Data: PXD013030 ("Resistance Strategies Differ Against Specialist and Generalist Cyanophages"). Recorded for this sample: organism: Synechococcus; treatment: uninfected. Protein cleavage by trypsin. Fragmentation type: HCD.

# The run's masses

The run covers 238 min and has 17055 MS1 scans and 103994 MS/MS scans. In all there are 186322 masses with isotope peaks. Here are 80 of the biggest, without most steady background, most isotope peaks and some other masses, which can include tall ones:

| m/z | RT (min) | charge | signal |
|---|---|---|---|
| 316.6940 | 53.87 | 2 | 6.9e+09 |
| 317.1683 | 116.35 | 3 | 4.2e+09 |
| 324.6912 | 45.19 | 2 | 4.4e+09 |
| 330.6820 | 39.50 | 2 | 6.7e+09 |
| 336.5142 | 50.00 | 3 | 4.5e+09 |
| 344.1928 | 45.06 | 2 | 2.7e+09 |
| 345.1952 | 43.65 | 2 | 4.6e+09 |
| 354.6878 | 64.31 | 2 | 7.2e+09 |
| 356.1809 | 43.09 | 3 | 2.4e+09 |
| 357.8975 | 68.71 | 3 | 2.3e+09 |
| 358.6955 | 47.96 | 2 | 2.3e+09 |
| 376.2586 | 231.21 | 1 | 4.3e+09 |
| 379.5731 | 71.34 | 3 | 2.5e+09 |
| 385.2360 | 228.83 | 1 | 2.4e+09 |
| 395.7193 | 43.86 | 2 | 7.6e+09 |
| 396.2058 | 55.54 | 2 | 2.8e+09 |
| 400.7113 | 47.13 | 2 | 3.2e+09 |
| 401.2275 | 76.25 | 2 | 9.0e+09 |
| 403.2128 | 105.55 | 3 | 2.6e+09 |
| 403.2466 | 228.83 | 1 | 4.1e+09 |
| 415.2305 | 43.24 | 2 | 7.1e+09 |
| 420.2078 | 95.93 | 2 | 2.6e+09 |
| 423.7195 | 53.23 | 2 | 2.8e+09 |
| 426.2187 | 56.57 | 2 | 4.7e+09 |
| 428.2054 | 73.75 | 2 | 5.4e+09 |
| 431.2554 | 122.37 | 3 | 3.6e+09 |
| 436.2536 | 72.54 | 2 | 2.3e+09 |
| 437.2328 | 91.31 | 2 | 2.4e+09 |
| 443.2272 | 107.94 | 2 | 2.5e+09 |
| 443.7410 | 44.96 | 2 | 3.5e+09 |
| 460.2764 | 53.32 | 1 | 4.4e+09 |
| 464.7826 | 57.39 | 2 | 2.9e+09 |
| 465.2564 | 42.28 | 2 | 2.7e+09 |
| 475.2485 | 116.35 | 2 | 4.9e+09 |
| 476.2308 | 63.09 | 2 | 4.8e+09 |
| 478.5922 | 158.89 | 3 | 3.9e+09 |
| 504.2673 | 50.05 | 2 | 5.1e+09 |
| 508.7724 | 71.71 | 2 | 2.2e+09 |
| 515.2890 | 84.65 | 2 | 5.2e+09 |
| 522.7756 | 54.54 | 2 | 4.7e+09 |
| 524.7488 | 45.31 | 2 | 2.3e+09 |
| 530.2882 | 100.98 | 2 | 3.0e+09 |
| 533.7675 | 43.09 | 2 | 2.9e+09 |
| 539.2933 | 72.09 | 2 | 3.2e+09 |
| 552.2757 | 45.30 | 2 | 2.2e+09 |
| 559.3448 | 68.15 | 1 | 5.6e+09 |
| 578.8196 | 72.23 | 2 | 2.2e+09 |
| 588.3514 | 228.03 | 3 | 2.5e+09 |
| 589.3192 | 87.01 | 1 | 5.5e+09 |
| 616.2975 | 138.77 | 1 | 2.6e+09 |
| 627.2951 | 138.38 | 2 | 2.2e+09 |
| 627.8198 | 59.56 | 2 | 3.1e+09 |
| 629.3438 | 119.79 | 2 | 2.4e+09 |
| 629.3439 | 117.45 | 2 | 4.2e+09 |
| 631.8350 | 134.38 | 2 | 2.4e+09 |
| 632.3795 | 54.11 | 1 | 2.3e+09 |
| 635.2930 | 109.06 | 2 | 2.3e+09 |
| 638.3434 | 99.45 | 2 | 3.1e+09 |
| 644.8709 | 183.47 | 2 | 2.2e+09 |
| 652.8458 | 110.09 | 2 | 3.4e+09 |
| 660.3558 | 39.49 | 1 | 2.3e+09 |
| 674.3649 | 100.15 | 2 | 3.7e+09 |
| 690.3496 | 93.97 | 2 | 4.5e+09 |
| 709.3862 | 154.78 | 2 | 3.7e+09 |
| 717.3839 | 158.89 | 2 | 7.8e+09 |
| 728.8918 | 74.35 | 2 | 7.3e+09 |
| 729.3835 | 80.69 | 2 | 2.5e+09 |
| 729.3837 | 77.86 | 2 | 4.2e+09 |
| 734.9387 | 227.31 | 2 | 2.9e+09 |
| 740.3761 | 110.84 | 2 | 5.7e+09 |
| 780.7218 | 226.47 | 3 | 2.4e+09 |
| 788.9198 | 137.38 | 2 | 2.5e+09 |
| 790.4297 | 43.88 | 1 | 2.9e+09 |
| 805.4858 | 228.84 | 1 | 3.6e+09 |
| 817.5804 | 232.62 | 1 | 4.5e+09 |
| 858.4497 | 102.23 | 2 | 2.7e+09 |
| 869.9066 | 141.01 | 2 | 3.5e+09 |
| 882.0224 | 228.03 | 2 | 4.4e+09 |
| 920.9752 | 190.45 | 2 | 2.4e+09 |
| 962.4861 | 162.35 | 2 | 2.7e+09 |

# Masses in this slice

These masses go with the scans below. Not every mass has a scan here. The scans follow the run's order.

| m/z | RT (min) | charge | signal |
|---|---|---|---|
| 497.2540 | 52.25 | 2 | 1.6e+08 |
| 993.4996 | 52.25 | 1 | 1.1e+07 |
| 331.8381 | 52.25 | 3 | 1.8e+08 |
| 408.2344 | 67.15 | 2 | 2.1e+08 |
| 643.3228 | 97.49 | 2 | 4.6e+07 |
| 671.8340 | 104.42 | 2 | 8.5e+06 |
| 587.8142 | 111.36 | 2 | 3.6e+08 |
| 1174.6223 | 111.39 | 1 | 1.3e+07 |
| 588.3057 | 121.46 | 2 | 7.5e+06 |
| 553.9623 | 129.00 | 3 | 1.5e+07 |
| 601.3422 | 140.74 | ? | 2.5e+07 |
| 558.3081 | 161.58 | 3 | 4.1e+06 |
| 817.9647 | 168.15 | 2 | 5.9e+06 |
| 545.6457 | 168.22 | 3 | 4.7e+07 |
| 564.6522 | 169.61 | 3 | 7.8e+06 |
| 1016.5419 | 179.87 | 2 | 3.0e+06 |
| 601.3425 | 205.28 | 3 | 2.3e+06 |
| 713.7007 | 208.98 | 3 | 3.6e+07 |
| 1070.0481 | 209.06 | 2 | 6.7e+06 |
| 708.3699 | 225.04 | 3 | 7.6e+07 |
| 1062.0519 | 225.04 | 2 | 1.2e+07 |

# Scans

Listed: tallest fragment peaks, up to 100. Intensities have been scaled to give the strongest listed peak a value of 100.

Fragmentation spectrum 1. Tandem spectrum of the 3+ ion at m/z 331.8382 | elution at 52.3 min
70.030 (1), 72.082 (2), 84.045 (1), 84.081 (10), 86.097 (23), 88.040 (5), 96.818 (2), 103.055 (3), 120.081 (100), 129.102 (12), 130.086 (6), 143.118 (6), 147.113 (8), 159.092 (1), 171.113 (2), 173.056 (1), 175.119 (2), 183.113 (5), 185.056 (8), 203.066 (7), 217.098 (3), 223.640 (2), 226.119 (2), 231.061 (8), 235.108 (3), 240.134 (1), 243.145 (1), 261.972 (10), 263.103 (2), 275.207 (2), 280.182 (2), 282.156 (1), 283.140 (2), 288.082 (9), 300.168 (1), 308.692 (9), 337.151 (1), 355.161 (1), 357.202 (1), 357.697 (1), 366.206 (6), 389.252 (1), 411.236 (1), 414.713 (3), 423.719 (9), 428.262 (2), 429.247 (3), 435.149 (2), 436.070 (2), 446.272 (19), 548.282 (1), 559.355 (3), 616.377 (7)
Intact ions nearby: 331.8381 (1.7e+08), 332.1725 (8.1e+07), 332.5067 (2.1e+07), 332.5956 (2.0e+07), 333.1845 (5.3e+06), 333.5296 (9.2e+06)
Marked peaks: 84.081 imm. K-17; 86.097 imm. L/I; 88.040 imm. D; 120.081 imm. F; 129.102 y1-18; 130.086 y1-17; 143.118 internal GL-28; 147.113 y1; 171.113 internal GL; 173.056 internal DG; 203.066 internal DD-28; 223.640 y4^2+; 231.061 internal DD; 235.108 a2; 243.145 internal NK; 263.103 b2; 275.207 y2; 280.182 y5^2+; 288.082 internal DDG; 300.168 internal GNK; 308.692 y6^2+; 357.202 y7-18^2+; 366.206 y7^2+; 389.252 y3; 414.713 y8-18^2+; 423.719 y8^2+; 428.262 y4-18; 429.247 y4-17; 435.149 b4; 446.272 y4; 559.355 y5; 616.377 y6
Candidate sequences:
1. FDDGLGNKK (99%)

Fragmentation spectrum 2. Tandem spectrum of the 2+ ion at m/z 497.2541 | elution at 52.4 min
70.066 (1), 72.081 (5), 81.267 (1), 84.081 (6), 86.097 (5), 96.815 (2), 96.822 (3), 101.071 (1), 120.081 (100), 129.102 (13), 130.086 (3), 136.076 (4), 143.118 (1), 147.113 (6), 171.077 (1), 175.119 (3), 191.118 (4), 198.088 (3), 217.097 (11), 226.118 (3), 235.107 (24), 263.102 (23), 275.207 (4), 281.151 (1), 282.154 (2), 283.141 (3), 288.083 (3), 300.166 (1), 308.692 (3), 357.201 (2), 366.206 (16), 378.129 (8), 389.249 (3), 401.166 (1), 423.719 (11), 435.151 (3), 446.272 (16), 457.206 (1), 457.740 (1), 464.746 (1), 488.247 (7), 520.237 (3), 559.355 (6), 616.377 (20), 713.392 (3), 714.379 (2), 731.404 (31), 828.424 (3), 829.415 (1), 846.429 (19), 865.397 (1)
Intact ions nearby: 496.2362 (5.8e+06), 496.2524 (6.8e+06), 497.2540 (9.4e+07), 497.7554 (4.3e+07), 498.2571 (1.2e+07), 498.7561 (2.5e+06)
Same neutral mass as scan 1, in a different charge state and at about the same time. Shared peaks include that scan's y2, y3, y4, y5, y6, y6^2+, y7^2+ and y8^2+.
Marked peaks: 84.081 imm. K-17; 86.097 imm. L/I; 120.081 imm. F; 129.102 y1-18; 130.086 y1-17; 147.113 y1; 235.107 a2; 263.102 b2; 275.207 y2; 288.083 internal DDG; 300.166 internal GNK; 308.692 y6^2+; 357.201 y7-18^2+; 366.206 y7^2+; 378.129 b3; 389.249 y3; 401.166 internal DDGL; 423.719 y8^2+; 435.151 b4; 446.272 y4; 488.247 prec-18^2+; 559.355 y5; 616.377 y6; 713.392 y7-18; 714.379 y7-17; 731.404 y7; 828.424 y8-18; 846.429 y8
Candidate sequences:
1. FDDGLGNKK (99%)

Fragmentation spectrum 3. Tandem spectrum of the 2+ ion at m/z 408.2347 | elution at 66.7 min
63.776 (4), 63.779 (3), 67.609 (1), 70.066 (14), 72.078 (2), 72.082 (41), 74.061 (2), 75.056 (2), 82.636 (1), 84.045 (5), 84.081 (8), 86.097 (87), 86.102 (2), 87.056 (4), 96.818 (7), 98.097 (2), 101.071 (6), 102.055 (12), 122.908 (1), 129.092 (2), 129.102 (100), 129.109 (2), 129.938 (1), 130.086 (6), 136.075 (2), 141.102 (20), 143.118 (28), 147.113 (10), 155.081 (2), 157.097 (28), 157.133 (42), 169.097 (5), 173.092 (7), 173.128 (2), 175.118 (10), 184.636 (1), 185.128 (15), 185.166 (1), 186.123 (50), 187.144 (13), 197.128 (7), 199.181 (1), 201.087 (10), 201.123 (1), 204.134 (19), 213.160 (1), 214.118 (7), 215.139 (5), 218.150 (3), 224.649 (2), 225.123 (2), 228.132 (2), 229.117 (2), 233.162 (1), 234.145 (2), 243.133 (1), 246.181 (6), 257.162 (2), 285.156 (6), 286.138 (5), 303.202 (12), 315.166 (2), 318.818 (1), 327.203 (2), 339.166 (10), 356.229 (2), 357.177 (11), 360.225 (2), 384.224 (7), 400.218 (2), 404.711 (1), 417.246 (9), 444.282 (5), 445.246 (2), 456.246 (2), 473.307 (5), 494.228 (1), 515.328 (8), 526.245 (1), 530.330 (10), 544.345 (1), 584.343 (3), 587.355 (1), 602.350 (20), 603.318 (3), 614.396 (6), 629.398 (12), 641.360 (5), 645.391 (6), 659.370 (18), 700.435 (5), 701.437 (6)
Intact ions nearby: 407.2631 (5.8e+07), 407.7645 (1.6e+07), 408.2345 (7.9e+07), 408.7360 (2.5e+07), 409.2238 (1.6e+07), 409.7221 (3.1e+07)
Marked peaks: no assignments
Candidate sequences: unidentified

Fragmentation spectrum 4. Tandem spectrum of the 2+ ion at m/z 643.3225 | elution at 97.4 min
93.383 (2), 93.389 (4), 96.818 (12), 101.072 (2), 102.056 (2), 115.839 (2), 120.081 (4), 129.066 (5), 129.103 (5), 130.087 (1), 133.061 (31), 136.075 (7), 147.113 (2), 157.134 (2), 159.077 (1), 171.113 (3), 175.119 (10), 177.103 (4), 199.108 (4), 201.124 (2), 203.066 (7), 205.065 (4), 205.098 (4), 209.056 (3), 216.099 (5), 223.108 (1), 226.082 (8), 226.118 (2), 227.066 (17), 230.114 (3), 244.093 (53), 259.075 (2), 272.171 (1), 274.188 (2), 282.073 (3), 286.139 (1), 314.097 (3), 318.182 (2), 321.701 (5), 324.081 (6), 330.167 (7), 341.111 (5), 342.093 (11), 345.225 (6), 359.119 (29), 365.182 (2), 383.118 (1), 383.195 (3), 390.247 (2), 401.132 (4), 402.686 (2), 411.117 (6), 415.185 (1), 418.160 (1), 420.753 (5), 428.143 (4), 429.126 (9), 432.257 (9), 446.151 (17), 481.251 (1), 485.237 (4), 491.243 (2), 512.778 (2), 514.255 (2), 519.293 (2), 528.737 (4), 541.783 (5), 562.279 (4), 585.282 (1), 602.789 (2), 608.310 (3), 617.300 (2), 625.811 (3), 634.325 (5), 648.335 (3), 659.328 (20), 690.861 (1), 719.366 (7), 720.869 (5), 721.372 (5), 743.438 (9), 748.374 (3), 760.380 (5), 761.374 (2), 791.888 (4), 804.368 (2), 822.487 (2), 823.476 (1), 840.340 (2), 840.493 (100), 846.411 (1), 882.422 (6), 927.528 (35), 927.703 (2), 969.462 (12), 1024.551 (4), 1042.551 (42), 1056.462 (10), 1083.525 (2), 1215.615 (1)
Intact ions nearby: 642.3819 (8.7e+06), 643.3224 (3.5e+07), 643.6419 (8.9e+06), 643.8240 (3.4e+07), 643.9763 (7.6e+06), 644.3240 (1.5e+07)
Marked peaks: 101.072 imm. Q; 159.077 internal SA; 171.113 internal AV; 175.119 y1; 199.108 internal PT; 201.124 internal LS; 203.066 internal DS; 216.099 a2; 226.082 b2-18; 227.066 b2-17; 244.093 b2; 274.188 y2; 286.139 internal SPT; 321.701 y6^2+; 341.111 b3-18; 342.093 b3-17; 345.225 y3; 359.119 b3; 383.195 internal SPTP; 418.160 a4; 420.753 y8^2+; 428.143 b4-18; 429.126 b4-17; 432.257 y4; 446.151 b4; 512.778 y10-18^2+; 634.325 prec-18^2+; 743.438 y7; 822.487 y8-18; 823.476 y8-17; 840.493 y8; 927.528 y9; 1024.551 y10-18; 1042.551 y10
Candidate sequences:
1. DQDSPTPLSAVR (99%)

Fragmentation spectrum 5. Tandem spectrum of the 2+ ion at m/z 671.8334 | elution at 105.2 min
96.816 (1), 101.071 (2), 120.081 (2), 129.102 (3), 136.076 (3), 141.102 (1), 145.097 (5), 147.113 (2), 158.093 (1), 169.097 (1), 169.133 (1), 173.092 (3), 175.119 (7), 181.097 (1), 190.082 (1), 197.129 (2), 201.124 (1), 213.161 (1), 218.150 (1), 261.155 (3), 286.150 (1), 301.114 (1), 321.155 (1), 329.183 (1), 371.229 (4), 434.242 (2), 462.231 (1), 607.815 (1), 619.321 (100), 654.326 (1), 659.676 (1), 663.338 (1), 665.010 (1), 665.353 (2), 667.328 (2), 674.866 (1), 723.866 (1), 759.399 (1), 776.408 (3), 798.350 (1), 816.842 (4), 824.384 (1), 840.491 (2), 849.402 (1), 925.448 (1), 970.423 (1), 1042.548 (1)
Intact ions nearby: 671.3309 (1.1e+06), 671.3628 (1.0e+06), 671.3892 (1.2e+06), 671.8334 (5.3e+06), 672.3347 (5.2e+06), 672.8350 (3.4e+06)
Marked peaks: 101.071 imm. Q; 158.093 y1-17; 175.119 y1; 301.114 b2; 840.491 y8; 1042.548 y10
Candidate sequences:
1. [Carbamidomethyl]-DQDSPTPLSAVR (35%)

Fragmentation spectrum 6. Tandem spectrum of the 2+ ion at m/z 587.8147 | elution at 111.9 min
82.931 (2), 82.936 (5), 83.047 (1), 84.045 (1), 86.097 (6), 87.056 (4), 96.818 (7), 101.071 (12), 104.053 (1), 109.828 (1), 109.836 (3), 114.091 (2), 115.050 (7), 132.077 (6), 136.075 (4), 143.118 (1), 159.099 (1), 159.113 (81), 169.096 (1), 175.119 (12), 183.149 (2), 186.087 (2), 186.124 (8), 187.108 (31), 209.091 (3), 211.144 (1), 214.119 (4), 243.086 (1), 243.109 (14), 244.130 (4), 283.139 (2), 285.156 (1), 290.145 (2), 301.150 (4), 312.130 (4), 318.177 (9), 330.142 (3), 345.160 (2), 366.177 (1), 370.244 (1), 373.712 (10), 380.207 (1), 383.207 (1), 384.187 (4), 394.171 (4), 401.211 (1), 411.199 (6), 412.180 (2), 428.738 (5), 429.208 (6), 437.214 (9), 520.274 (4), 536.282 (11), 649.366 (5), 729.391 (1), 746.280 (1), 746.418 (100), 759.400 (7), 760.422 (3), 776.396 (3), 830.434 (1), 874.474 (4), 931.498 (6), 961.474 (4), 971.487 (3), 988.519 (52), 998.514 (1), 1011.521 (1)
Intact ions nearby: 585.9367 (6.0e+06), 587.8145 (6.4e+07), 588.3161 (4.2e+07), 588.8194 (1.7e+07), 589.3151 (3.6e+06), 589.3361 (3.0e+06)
Marked peaks: 84.045 imm. Q-17; 86.097 imm. L/I; 87.056 internal GG-28; 101.071 imm. Q; 115.050 internal GG; 159.113 a2; 169.096 b2-18; 175.119 y1; 183.149 internal PI-28; 186.087 internal GQ; 187.108 b2; 211.144 internal PI; 214.119 internal VGG; 243.109 internal GGQ; 244.130 b3; 283.139 b4-18; 290.145 y2; 301.150 b4; 373.712 y6^2+; 401.211 a5; 411.199 b5-18; 412.180 b5-17; 428.738 y7-18^2+; 429.208 b5; 437.214 y3; 536.282 y4; 649.366 y5; 729.391 y6-17; 746.418 y6; 874.474 y7; 931.498 y8; 971.487 y9-17; 988.519 y9
Candidate sequences:
1. SVGGQPIVFDR (99%)

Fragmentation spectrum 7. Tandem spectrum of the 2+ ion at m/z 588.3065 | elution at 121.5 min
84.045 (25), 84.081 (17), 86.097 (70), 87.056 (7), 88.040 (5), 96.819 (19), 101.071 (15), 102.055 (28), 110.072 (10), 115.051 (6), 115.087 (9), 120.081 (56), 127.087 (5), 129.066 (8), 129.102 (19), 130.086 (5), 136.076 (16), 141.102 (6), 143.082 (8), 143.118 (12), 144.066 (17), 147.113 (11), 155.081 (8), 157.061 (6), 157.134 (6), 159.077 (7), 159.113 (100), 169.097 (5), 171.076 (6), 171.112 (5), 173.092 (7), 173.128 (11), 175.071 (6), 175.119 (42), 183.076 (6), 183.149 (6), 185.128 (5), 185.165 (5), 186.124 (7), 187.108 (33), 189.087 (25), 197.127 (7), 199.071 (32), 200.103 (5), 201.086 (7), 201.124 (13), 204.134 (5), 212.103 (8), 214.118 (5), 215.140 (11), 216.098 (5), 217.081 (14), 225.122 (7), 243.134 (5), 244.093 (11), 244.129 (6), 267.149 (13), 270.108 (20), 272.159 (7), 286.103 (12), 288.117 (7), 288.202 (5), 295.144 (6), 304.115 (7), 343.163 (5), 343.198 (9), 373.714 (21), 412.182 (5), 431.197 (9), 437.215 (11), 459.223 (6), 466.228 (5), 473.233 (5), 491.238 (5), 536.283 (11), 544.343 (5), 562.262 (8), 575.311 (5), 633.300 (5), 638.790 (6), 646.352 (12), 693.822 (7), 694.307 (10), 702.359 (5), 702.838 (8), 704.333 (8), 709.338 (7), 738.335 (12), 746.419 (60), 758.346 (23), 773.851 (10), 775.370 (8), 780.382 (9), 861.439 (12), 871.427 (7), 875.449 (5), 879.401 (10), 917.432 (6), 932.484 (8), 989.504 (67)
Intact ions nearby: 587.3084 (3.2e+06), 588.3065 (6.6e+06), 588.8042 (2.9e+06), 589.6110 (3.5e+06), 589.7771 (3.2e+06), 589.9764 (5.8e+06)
Against scan 6, this peptide measures about 0.98 Da heavier. The peaks in common include that scan's b2, b3, y1, y3, y4, y6 and y6^2+. Moved by the same mass: that scan's y8 to 932.484, y9 to 989.504.
Marked peaks: 86.097 imm. L/I; 88.040 imm. D; 120.081 imm. F; 159.113 a2; 169.097 b2-18; 175.119 y1; 187.108 b2; 214.118 internal VGG; 244.093 internal GGQ[Deamidated]; 244.129 b3; 343.163 internal VGGQ[Deamidated]; 373.714 y6^2+; 412.182 b5-18; 437.215 y3; 536.283 y4; 746.419 y6; 932.484 y8; 989.504 y9
Candidate sequences:
1. SVGGQ[Deamidated]PIVFDR (99%)

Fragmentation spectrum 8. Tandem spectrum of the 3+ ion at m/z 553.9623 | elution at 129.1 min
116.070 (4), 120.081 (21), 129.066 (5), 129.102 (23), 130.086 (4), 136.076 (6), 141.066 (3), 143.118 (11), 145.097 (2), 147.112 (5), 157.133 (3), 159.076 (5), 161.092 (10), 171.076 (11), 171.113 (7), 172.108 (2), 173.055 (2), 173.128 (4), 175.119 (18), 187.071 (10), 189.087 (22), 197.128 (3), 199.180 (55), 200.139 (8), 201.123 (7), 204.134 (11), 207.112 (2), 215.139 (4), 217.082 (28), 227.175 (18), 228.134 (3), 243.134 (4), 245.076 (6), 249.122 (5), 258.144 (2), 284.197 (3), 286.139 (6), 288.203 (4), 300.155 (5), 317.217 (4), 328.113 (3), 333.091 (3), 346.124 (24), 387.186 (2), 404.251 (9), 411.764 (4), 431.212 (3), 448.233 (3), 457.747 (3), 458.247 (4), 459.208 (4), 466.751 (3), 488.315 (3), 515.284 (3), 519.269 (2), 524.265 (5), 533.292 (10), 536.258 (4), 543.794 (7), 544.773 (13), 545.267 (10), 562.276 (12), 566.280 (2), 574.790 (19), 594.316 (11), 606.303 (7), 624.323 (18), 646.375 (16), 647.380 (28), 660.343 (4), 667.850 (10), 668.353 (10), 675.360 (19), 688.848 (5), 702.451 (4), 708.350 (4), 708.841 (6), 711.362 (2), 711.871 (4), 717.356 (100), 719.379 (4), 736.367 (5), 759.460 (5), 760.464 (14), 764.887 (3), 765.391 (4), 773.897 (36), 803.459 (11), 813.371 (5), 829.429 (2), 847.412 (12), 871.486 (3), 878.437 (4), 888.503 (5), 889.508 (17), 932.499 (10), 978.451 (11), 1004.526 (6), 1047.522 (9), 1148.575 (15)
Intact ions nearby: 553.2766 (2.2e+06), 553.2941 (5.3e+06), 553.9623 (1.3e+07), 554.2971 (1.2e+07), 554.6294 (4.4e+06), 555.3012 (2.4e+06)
Marked peaks: 143.118 internal LG-28; 159.076 internal GE-28; 171.113 internal LG; 173.128 internal VT-28; 175.119 y1; 187.071 internal GE; 189.087 internal TD-28; 199.180 a2; 200.139 internal LN-28; 201.123 internal VT; 217.082 internal TD; 227.175 b2; 228.134 internal LN; 245.076 internal DE; 258.144 internal EK; 284.197 b3; 286.139 internal GEV; 288.203 y2; 300.155 internal LGE; 328.113 internal TDE-18; 346.124 internal TDE; 387.186 internal GEVT; 448.233 y3; 457.747 y7-18^2+; 458.247 y7-18^2+ M+1; 466.751 y7^2+; 524.265 y8^2+; 562.276 y4; 566.280 y9-17^2+; 574.790 y9^2+; 624.323 y10^2+; 675.360 y5; 688.848 y11^2+; 708.350 y12-18^2+; 708.841 y12-17^2+; 717.356 y12^2+; 764.887 y13-18^2+; 765.391 y13-17^2+; 773.897 y13^2+; 803.459 y6; 932.499 y7; 1047.522 y8; 1148.575 y9
Candidate sequences:
1. ILGEVTDEKLNC[Carbamidomethyl]LR (99%)

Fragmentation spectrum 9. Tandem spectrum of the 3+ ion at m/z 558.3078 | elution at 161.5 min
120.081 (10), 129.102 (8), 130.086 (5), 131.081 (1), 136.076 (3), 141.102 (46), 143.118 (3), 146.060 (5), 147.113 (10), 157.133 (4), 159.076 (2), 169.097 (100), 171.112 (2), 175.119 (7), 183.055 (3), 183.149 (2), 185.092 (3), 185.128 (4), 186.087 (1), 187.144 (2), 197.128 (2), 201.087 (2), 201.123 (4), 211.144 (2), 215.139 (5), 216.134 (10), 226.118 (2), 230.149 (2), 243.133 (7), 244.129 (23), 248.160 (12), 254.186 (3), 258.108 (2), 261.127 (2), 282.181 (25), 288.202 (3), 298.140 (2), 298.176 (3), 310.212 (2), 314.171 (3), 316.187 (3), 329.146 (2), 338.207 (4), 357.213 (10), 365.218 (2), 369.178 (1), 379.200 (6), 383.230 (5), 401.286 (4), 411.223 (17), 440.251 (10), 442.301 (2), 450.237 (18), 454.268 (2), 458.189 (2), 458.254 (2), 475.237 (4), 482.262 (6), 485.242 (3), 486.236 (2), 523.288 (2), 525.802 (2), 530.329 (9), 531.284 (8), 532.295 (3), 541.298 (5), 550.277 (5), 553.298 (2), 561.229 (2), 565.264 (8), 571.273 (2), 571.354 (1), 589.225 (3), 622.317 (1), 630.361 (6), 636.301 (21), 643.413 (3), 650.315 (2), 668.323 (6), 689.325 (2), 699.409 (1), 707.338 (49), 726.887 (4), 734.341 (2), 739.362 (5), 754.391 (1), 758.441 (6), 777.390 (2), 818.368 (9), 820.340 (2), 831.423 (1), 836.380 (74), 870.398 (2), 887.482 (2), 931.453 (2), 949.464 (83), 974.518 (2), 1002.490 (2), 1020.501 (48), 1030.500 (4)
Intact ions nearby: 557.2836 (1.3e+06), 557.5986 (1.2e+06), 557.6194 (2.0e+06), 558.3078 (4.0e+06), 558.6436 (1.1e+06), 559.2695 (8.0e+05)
Marked peaks: 175.119 y1; 216.134 b2; 288.202 y2; 401.286 y3; 442.301 b4; 530.329 y4; 643.413 y5; 699.409 b6; 758.441 y6; 887.482 y7; 974.518 y8; 1030.500 b9
Candidate sequences:
1. KSLLEQSEDIEILR (90%)

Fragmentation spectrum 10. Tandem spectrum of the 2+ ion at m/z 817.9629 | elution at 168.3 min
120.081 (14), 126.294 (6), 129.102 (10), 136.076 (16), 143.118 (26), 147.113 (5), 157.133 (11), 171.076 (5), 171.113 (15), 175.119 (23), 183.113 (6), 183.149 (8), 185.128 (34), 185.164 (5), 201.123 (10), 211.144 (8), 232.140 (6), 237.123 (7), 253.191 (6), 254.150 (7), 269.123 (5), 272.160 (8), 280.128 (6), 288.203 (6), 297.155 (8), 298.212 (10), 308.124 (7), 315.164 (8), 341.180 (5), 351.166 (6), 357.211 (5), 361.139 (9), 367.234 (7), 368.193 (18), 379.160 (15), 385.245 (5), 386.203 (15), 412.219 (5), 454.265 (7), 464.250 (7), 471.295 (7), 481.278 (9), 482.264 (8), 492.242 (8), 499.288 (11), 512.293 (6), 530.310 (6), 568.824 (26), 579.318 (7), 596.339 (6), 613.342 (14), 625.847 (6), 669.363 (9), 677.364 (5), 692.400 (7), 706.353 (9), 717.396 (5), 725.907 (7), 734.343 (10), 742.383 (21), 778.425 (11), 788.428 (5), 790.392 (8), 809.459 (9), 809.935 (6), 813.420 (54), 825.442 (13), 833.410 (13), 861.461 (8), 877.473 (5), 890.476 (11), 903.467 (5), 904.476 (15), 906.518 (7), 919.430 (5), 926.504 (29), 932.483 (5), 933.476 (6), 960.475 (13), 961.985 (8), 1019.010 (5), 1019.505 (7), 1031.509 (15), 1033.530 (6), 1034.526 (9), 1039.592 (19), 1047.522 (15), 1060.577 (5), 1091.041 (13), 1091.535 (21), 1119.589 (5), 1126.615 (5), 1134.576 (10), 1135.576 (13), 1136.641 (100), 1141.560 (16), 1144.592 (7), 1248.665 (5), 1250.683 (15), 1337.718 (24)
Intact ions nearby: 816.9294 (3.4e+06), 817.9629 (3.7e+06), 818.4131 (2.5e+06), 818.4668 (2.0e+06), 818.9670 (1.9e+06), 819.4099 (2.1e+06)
Marked peaks: 157.133 a2; 175.119 y1; 183.113 internal IS-18; 183.149 internal PL-28; 185.128 b2; 201.123 internal IS; 211.144 internal PL; 254.150 internal AIS-18; 272.160 internal AIS; 288.203 y2; 297.155 internal ISN-18; 298.212 b3; 315.164 internal ISN; 367.234 b4-18; 385.245 b4; 386.203 internal AISN; 412.219 internal ISNP; 471.295 a5; 481.278 b5-18; 482.264 b5-17; 499.288 b5; 512.293 y4; 568.824 y10^2+; 579.318 b6-17; 596.339 b6; 613.342 y5; 625.847 y11^2+; 669.363 y12^2+; 692.400 b7-17; 717.396 y13-17^2+; 725.907 y13^2+; 742.383 y6; 809.459 prec-17^2+; 813.420 y7; 926.504 y8; 1039.592 y9; 1136.641 y10; 1250.683 y11; 1337.718 y12
Candidate sequences:
1. IAISNPLLAETSHLR (99%)

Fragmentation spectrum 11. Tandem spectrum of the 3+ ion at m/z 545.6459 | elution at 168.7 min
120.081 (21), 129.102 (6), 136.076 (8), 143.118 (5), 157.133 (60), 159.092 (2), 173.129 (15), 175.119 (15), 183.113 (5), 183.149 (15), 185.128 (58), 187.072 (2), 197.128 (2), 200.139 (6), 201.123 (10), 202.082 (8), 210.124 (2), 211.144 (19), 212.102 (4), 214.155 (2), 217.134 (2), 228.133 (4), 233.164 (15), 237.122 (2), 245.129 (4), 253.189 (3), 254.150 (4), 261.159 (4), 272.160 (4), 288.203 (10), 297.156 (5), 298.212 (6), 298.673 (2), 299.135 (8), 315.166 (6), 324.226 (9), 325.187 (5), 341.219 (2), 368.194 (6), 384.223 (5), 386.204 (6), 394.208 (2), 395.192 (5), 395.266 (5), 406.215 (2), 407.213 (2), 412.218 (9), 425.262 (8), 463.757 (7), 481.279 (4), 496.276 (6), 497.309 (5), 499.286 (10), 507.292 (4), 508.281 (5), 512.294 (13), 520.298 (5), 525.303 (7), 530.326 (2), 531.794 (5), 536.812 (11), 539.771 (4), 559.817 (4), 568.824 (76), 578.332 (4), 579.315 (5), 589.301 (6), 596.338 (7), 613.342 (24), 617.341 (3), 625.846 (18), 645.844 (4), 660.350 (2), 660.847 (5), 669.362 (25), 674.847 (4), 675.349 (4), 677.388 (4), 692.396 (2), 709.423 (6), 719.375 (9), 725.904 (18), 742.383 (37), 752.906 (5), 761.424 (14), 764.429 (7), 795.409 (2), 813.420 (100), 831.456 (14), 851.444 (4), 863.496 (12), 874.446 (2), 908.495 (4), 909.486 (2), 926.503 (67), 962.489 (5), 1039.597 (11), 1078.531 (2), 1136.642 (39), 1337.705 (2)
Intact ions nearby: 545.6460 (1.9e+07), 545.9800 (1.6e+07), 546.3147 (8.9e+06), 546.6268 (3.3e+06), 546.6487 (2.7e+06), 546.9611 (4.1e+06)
The same neutral mass as scan 10, in a different charge state and at about the same time. Recurring here: that scan's y8, y9, y10, y10^2+, y11^2+, y12, y12^2+ and y13^2+.
Marked peaks: 157.133 a2; 173.129 internal IS-28; 175.119 y1; 183.113 internal IS-18; 183.149 internal PL-28; 185.128 b2; 201.123 internal IS; 202.082 internal SN; 211.144 internal PL; 212.102 internal NP; 254.150 internal AIS-18; 272.160 internal AIS; 288.203 y2; 297.156 internal ISN-18; 298.212 b3; 299.135 internal SNP; 315.166 internal ISN; 324.226 internal PLL; 325.187 internal NPL; 386.204 internal AISN; 395.266 internal PLLA; 407.213 y7^2+; 412.218 internal ISNP; 425.262 y3; 463.757 y8^2+; 481.279 b5-18; 499.286 b5; 512.294 y4; 520.298 y9^2+; 559.817 y10-18^2+; 568.824 y10^2+; 578.332 b6-18; 579.315 b6-17; 596.338 b6; 613.342 y5; 625.846 y11^2+; 660.350 y12-18^2+; 660.847 y12-17^2+; 669.362 y12^2+; 692.396 b7-17; 709.423 b7; 725.904 y13^2+; 742.383 y6; 752.906 y14-17^2+; 761.424 y14^2+; 795.409 y7-18; 813.420 y7; 908.495 y8-18; 909.486 y8-17; 926.503 y8; 1039.597 y9; 1136.642 y10; 1337.705 y12
Candidate sequences:
1. IAISNPLLAETSHLR (99%)

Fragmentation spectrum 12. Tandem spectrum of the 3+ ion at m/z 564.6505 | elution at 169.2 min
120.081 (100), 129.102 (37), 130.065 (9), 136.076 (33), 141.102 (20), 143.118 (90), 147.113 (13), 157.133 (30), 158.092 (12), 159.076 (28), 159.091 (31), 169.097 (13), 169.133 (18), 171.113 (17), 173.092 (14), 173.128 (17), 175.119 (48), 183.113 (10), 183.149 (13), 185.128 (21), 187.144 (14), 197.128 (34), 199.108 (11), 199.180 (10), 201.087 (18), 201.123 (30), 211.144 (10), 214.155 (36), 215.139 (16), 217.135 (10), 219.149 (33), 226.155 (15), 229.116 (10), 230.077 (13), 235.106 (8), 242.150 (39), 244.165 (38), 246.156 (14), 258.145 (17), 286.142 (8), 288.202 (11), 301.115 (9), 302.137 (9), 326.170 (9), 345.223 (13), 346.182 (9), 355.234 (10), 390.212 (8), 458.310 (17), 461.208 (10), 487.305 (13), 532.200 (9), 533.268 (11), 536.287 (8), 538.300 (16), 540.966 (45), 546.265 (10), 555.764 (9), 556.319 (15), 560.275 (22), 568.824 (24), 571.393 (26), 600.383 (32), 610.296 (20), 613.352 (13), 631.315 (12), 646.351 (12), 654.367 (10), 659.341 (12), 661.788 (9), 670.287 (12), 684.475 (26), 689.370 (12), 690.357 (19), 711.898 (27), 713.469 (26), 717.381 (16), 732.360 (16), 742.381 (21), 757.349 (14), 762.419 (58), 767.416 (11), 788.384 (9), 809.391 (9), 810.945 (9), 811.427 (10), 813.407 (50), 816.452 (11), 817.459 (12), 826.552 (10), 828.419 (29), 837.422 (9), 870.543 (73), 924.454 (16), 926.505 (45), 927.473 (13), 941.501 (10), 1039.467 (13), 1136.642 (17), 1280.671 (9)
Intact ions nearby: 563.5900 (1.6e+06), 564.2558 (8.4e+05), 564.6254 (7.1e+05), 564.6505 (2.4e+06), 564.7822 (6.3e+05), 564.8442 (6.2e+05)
Against scan 11, this peptide measures about 57.01 Da heavier. Recurring here: scan 11's y1, y2, y6, y8, y10 and y10^2+. Moved by the same mass: that scan's b2 to 242.150, b3 to 355.234.
Marked peaks: 143.118 a1; 158.092 y1-17; 171.113 b1; 175.119 y1; 214.155 a2; 242.150 b2; 288.202 y2; 302.137 internal AET; 355.234 b3; 538.300 b5-18; 568.824 y10^2+; 742.381 y6; 926.505 y8; 1136.642 y10
Candidate sequences:
1. [Carbamidomethyl]-IAISNPLLAETSHLR (85%)

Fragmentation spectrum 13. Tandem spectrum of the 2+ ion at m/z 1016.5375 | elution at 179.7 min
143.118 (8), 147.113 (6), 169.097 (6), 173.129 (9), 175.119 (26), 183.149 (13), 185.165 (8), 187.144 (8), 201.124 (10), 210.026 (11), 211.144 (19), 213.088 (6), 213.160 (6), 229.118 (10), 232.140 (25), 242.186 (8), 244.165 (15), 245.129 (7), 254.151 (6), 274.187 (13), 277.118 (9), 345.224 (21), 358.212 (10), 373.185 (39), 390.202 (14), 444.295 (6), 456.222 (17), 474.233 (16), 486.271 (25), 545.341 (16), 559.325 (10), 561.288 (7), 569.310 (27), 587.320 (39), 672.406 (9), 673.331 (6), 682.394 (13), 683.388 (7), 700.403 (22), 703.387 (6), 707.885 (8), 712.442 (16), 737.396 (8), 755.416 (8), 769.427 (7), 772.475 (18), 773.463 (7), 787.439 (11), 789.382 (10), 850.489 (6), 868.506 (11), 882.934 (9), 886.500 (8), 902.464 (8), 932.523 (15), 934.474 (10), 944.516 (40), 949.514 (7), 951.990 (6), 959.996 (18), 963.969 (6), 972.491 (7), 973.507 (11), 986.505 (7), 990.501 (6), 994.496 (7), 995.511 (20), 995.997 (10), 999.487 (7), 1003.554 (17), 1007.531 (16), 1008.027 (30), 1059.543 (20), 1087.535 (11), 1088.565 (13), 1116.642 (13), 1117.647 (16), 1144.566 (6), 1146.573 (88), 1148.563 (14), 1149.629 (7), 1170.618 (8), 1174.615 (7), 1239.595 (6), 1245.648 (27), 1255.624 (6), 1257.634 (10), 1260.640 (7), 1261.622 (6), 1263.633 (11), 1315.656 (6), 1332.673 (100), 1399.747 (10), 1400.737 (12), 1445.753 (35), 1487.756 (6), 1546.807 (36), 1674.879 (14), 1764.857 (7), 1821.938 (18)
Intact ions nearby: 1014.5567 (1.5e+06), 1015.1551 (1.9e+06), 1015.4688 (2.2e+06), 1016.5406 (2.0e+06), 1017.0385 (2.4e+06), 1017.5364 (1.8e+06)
Marked peaks: 173.129 internal IS-28; 175.119 y1; 183.149 a2; 185.165 internal VL-28; 201.124 internal IS; 211.144 b2; 213.160 internal VL; 232.140 y2; 245.129 internal PF; 345.224 y3; 358.212 b3; 373.185 internal PFQ; 444.295 y4; 474.233 internal PFQT; 486.271 b4; 545.341 y5; 559.325 a5; 569.310 b5-18; 587.320 b5; 672.406 a6; 682.394 b6-18; 700.403 b6; 769.427 b7-18; 772.475 y7; 787.439 b7; 886.500 b8; 902.464 y17-18^2+; 944.516 y9; 959.996 y18^2+; 1007.531 prec-18^2+; 1008.027 prec-17^2+; 1059.543 y10; 1088.565 b10; 1146.573 y11; 1245.648 y12; 1315.656 y13-17; 1332.673 y13; 1445.753 y14; 1546.807 y15; 1674.879 y16; 1821.938 y17
Candidate sequences:
1. IPFQTISVSDGDQVTVLGR (99%)

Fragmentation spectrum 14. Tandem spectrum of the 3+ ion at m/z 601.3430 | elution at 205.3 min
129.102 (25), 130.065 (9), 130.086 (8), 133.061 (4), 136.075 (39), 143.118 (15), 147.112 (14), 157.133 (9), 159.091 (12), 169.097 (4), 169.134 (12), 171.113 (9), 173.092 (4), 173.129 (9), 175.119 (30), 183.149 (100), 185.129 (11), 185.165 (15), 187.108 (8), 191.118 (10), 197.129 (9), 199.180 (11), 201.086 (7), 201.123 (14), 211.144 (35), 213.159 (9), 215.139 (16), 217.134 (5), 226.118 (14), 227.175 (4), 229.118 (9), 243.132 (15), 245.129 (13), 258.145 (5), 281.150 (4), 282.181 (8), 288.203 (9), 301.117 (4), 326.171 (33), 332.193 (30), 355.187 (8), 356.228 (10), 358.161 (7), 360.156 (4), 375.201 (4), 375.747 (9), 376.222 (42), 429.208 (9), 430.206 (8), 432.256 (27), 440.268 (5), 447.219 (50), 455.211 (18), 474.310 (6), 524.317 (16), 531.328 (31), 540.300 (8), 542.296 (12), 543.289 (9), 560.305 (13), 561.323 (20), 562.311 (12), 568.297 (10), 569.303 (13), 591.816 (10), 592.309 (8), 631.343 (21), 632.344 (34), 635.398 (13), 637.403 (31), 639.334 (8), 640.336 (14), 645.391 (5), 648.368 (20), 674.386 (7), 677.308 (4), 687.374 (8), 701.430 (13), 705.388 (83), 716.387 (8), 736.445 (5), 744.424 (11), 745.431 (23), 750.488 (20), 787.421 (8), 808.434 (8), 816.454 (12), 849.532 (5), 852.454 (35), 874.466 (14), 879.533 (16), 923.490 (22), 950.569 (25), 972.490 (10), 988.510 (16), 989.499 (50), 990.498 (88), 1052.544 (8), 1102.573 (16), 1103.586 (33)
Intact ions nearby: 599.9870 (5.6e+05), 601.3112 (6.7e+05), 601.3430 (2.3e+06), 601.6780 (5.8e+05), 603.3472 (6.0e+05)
Marked peaks: 175.119 y1; 226.118 b2-17; 282.181 internal IPA; 288.203 y2; 356.228 b3; 375.747 b7^2+; 440.268 b8^2+; 474.310 y4; 524.317 b5; 631.343 y6-17; 637.403 b6; 648.368 y6; 687.374 y7-18; 705.388 y7; 750.488 b7; 852.454 y8; 879.533 b8; 923.490 y9; 950.569 b9; 1052.544 y10
Candidate sequences:
1. KNIPALLEAFGSSSVLR (99%)

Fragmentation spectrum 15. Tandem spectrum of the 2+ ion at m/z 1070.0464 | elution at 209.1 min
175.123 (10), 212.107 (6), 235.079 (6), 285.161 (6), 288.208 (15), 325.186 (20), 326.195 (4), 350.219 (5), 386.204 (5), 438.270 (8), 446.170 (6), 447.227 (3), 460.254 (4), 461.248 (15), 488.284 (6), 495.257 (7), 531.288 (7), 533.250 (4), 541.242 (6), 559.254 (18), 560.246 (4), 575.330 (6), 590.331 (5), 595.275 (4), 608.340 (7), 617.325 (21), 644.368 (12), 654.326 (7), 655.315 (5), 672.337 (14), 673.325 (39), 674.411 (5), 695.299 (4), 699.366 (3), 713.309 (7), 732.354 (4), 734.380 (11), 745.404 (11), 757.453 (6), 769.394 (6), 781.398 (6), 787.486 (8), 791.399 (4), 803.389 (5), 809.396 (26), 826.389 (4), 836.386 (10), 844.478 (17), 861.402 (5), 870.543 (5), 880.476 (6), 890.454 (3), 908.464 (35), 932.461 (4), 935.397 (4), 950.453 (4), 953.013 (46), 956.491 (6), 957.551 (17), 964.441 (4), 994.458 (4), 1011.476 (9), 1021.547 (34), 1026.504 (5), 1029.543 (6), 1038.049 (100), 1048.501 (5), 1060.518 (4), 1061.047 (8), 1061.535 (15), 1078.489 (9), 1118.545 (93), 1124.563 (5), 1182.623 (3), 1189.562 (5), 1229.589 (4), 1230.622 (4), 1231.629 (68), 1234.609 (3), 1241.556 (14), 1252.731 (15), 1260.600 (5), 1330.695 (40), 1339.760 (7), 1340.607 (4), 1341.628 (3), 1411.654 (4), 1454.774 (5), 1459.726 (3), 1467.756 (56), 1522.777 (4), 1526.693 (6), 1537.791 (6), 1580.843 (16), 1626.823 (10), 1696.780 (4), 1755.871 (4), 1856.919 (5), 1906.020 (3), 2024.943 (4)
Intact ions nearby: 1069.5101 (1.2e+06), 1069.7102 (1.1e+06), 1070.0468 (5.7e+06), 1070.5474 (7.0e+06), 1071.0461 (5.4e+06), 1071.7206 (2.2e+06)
Marked peaks: 325.186 internal PNL; 350.219 internal LHV; 438.270 internal PNLL; 446.170 b4; 488.284 y4; 495.257 b5-64; 541.242 b5-18; 559.254 b5; 575.330 internal PNLLH; 608.340 b6-64; 617.325 y5; 654.326 b6-18; 655.315 b6-17; 672.337 b6; 732.354 y6; 734.380 y13^2+; 781.398 a7; 803.389 y7; 809.396 b7; 890.454 b8-18; 908.464 b8; 950.453 y8; 953.013 y17^2+; 957.551 b9-64; 1021.547 b9; 1038.049 prec-64^2+; 1061.047 prec-18^2+; 1061.535 prec-17^2+; 1118.545 y10; 1231.629 y11; 1330.695 y12; 1467.756 y13; 1522.777 b14; 1580.843 y14
Candidate sequences:
1. SM[Oxidation]PNLLHVLPAFADEAELR (99%)

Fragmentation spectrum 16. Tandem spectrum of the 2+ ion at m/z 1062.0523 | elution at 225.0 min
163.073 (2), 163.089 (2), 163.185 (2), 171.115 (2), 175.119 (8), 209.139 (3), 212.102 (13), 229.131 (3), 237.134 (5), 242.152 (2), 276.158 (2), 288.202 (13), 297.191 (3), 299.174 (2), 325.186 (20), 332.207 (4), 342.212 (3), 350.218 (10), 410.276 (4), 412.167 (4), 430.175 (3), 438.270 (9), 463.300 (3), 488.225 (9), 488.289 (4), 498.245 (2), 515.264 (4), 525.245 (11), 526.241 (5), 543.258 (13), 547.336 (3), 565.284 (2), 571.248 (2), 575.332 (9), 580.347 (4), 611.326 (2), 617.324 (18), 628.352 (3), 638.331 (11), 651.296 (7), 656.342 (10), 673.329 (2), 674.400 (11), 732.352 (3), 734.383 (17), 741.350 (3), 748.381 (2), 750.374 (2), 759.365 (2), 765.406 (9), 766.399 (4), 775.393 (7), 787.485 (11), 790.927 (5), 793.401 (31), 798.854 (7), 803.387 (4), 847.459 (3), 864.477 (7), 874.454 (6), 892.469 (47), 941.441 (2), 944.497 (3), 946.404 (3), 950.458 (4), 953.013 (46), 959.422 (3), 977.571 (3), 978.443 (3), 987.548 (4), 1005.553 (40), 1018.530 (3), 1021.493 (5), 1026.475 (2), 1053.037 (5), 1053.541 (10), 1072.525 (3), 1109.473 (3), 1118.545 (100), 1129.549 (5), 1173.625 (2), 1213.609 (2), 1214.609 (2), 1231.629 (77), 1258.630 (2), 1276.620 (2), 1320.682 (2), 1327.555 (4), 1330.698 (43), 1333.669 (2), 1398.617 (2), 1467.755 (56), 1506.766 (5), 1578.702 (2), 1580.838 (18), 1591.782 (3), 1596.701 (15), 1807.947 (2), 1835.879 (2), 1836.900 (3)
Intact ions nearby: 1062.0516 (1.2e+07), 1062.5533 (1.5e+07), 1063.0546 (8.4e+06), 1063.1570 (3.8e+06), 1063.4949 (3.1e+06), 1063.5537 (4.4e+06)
Against scan 15, the neutral mass is about 15.99 Da lighter. Recurring here: scan 15's y8, y10, y11, y12, y13, y13^2+, y14 and y17^2+. Moved by the same mass: scan 15's b4 to 430.175, b5 to 543.258, b6 to 656.342, b7 to 793.401, b8 to 892.469.
Marked peaks: 175.119 y1; 209.139 internal HV-28; 212.102 internal PN; 237.134 internal HV; 288.202 y2; 325.186 internal PNL; 350.218 internal LHV; 412.167 b4-18; 430.175 b4; 438.270 internal PNLL; 463.300 internal LLHV; 515.264 a5; 525.245 b5-18; 543.258 b5; 575.332 internal PNLLH; 617.324 y5; 628.352 a6; 638.331 b6-18; 656.342 b6; 674.400 internal PNLLHV; 732.352 y6; 734.383 y13^2+; 765.406 a7; 775.393 b7-18; 790.927 y14^2+; 793.401 b7; 803.387 y7; 847.459 y15^2+; 864.477 a8; 874.454 b8-18; 892.469 b8; 944.497 y17-17^2+; 950.458 y8; 953.013 y17^2+; 987.548 b9-18; 1005.553 b9; 1018.530 y18^2+; 1021.493 y9; 1053.037 prec-18^2+; 1053.541 prec-17^2+; 1118.545 y10; 1213.609 y11-18; 1214.609 y11-17; 1231.629 y11; 1330.698 y12; 1467.755 y13; 1506.766 b14; 1580.838 y14
Candidate sequences:
1. SMPNLLHVLPAFADEAELR (99%)

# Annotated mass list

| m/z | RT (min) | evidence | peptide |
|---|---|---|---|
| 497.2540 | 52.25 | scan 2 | FDDGLGNKK |
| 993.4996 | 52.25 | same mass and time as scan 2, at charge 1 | FDDGLGNKK |
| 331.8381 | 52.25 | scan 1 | FDDGLGNKK |
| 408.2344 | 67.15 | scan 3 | unknown |
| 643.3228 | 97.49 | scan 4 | DQDSPTPLSAVR |
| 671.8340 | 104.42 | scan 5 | [Carbamidomethyl]-DQDSPTPLSAVR (only a guess) |
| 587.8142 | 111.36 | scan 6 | SVGGQPIVFDR |
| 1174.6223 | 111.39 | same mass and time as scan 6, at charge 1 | SVGGQPIVFDR |
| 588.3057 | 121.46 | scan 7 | SVGGQ[Deamidated]PIVFDR |
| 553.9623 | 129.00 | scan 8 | ILGEVTDEKLNC[Carbamidomethyl]LR |
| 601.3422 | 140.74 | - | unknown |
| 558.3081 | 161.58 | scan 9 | KSLLEQSEDIEILR |
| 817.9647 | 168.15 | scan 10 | IAISNPLLAETSHLR |
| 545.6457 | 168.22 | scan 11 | IAISNPLLAETSHLR |
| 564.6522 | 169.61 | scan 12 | [Carbamidomethyl]-IAISNPLLAETSHLR |
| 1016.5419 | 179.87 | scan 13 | IPFQTISVSDGDQVTVLGR |
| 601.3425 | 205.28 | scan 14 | KNIPALLEAFGSSSVLR |
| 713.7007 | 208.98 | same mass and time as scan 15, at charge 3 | SM[Oxidation]PNLLHVLPAFADEAELR |
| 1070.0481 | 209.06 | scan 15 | SM[Oxidation]PNLLHVLPAFADEAELR |
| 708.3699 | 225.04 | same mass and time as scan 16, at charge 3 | SMPNLLHVLPAFADEAELR |
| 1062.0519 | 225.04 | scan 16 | SMPNLLHVLPAFADEAELR |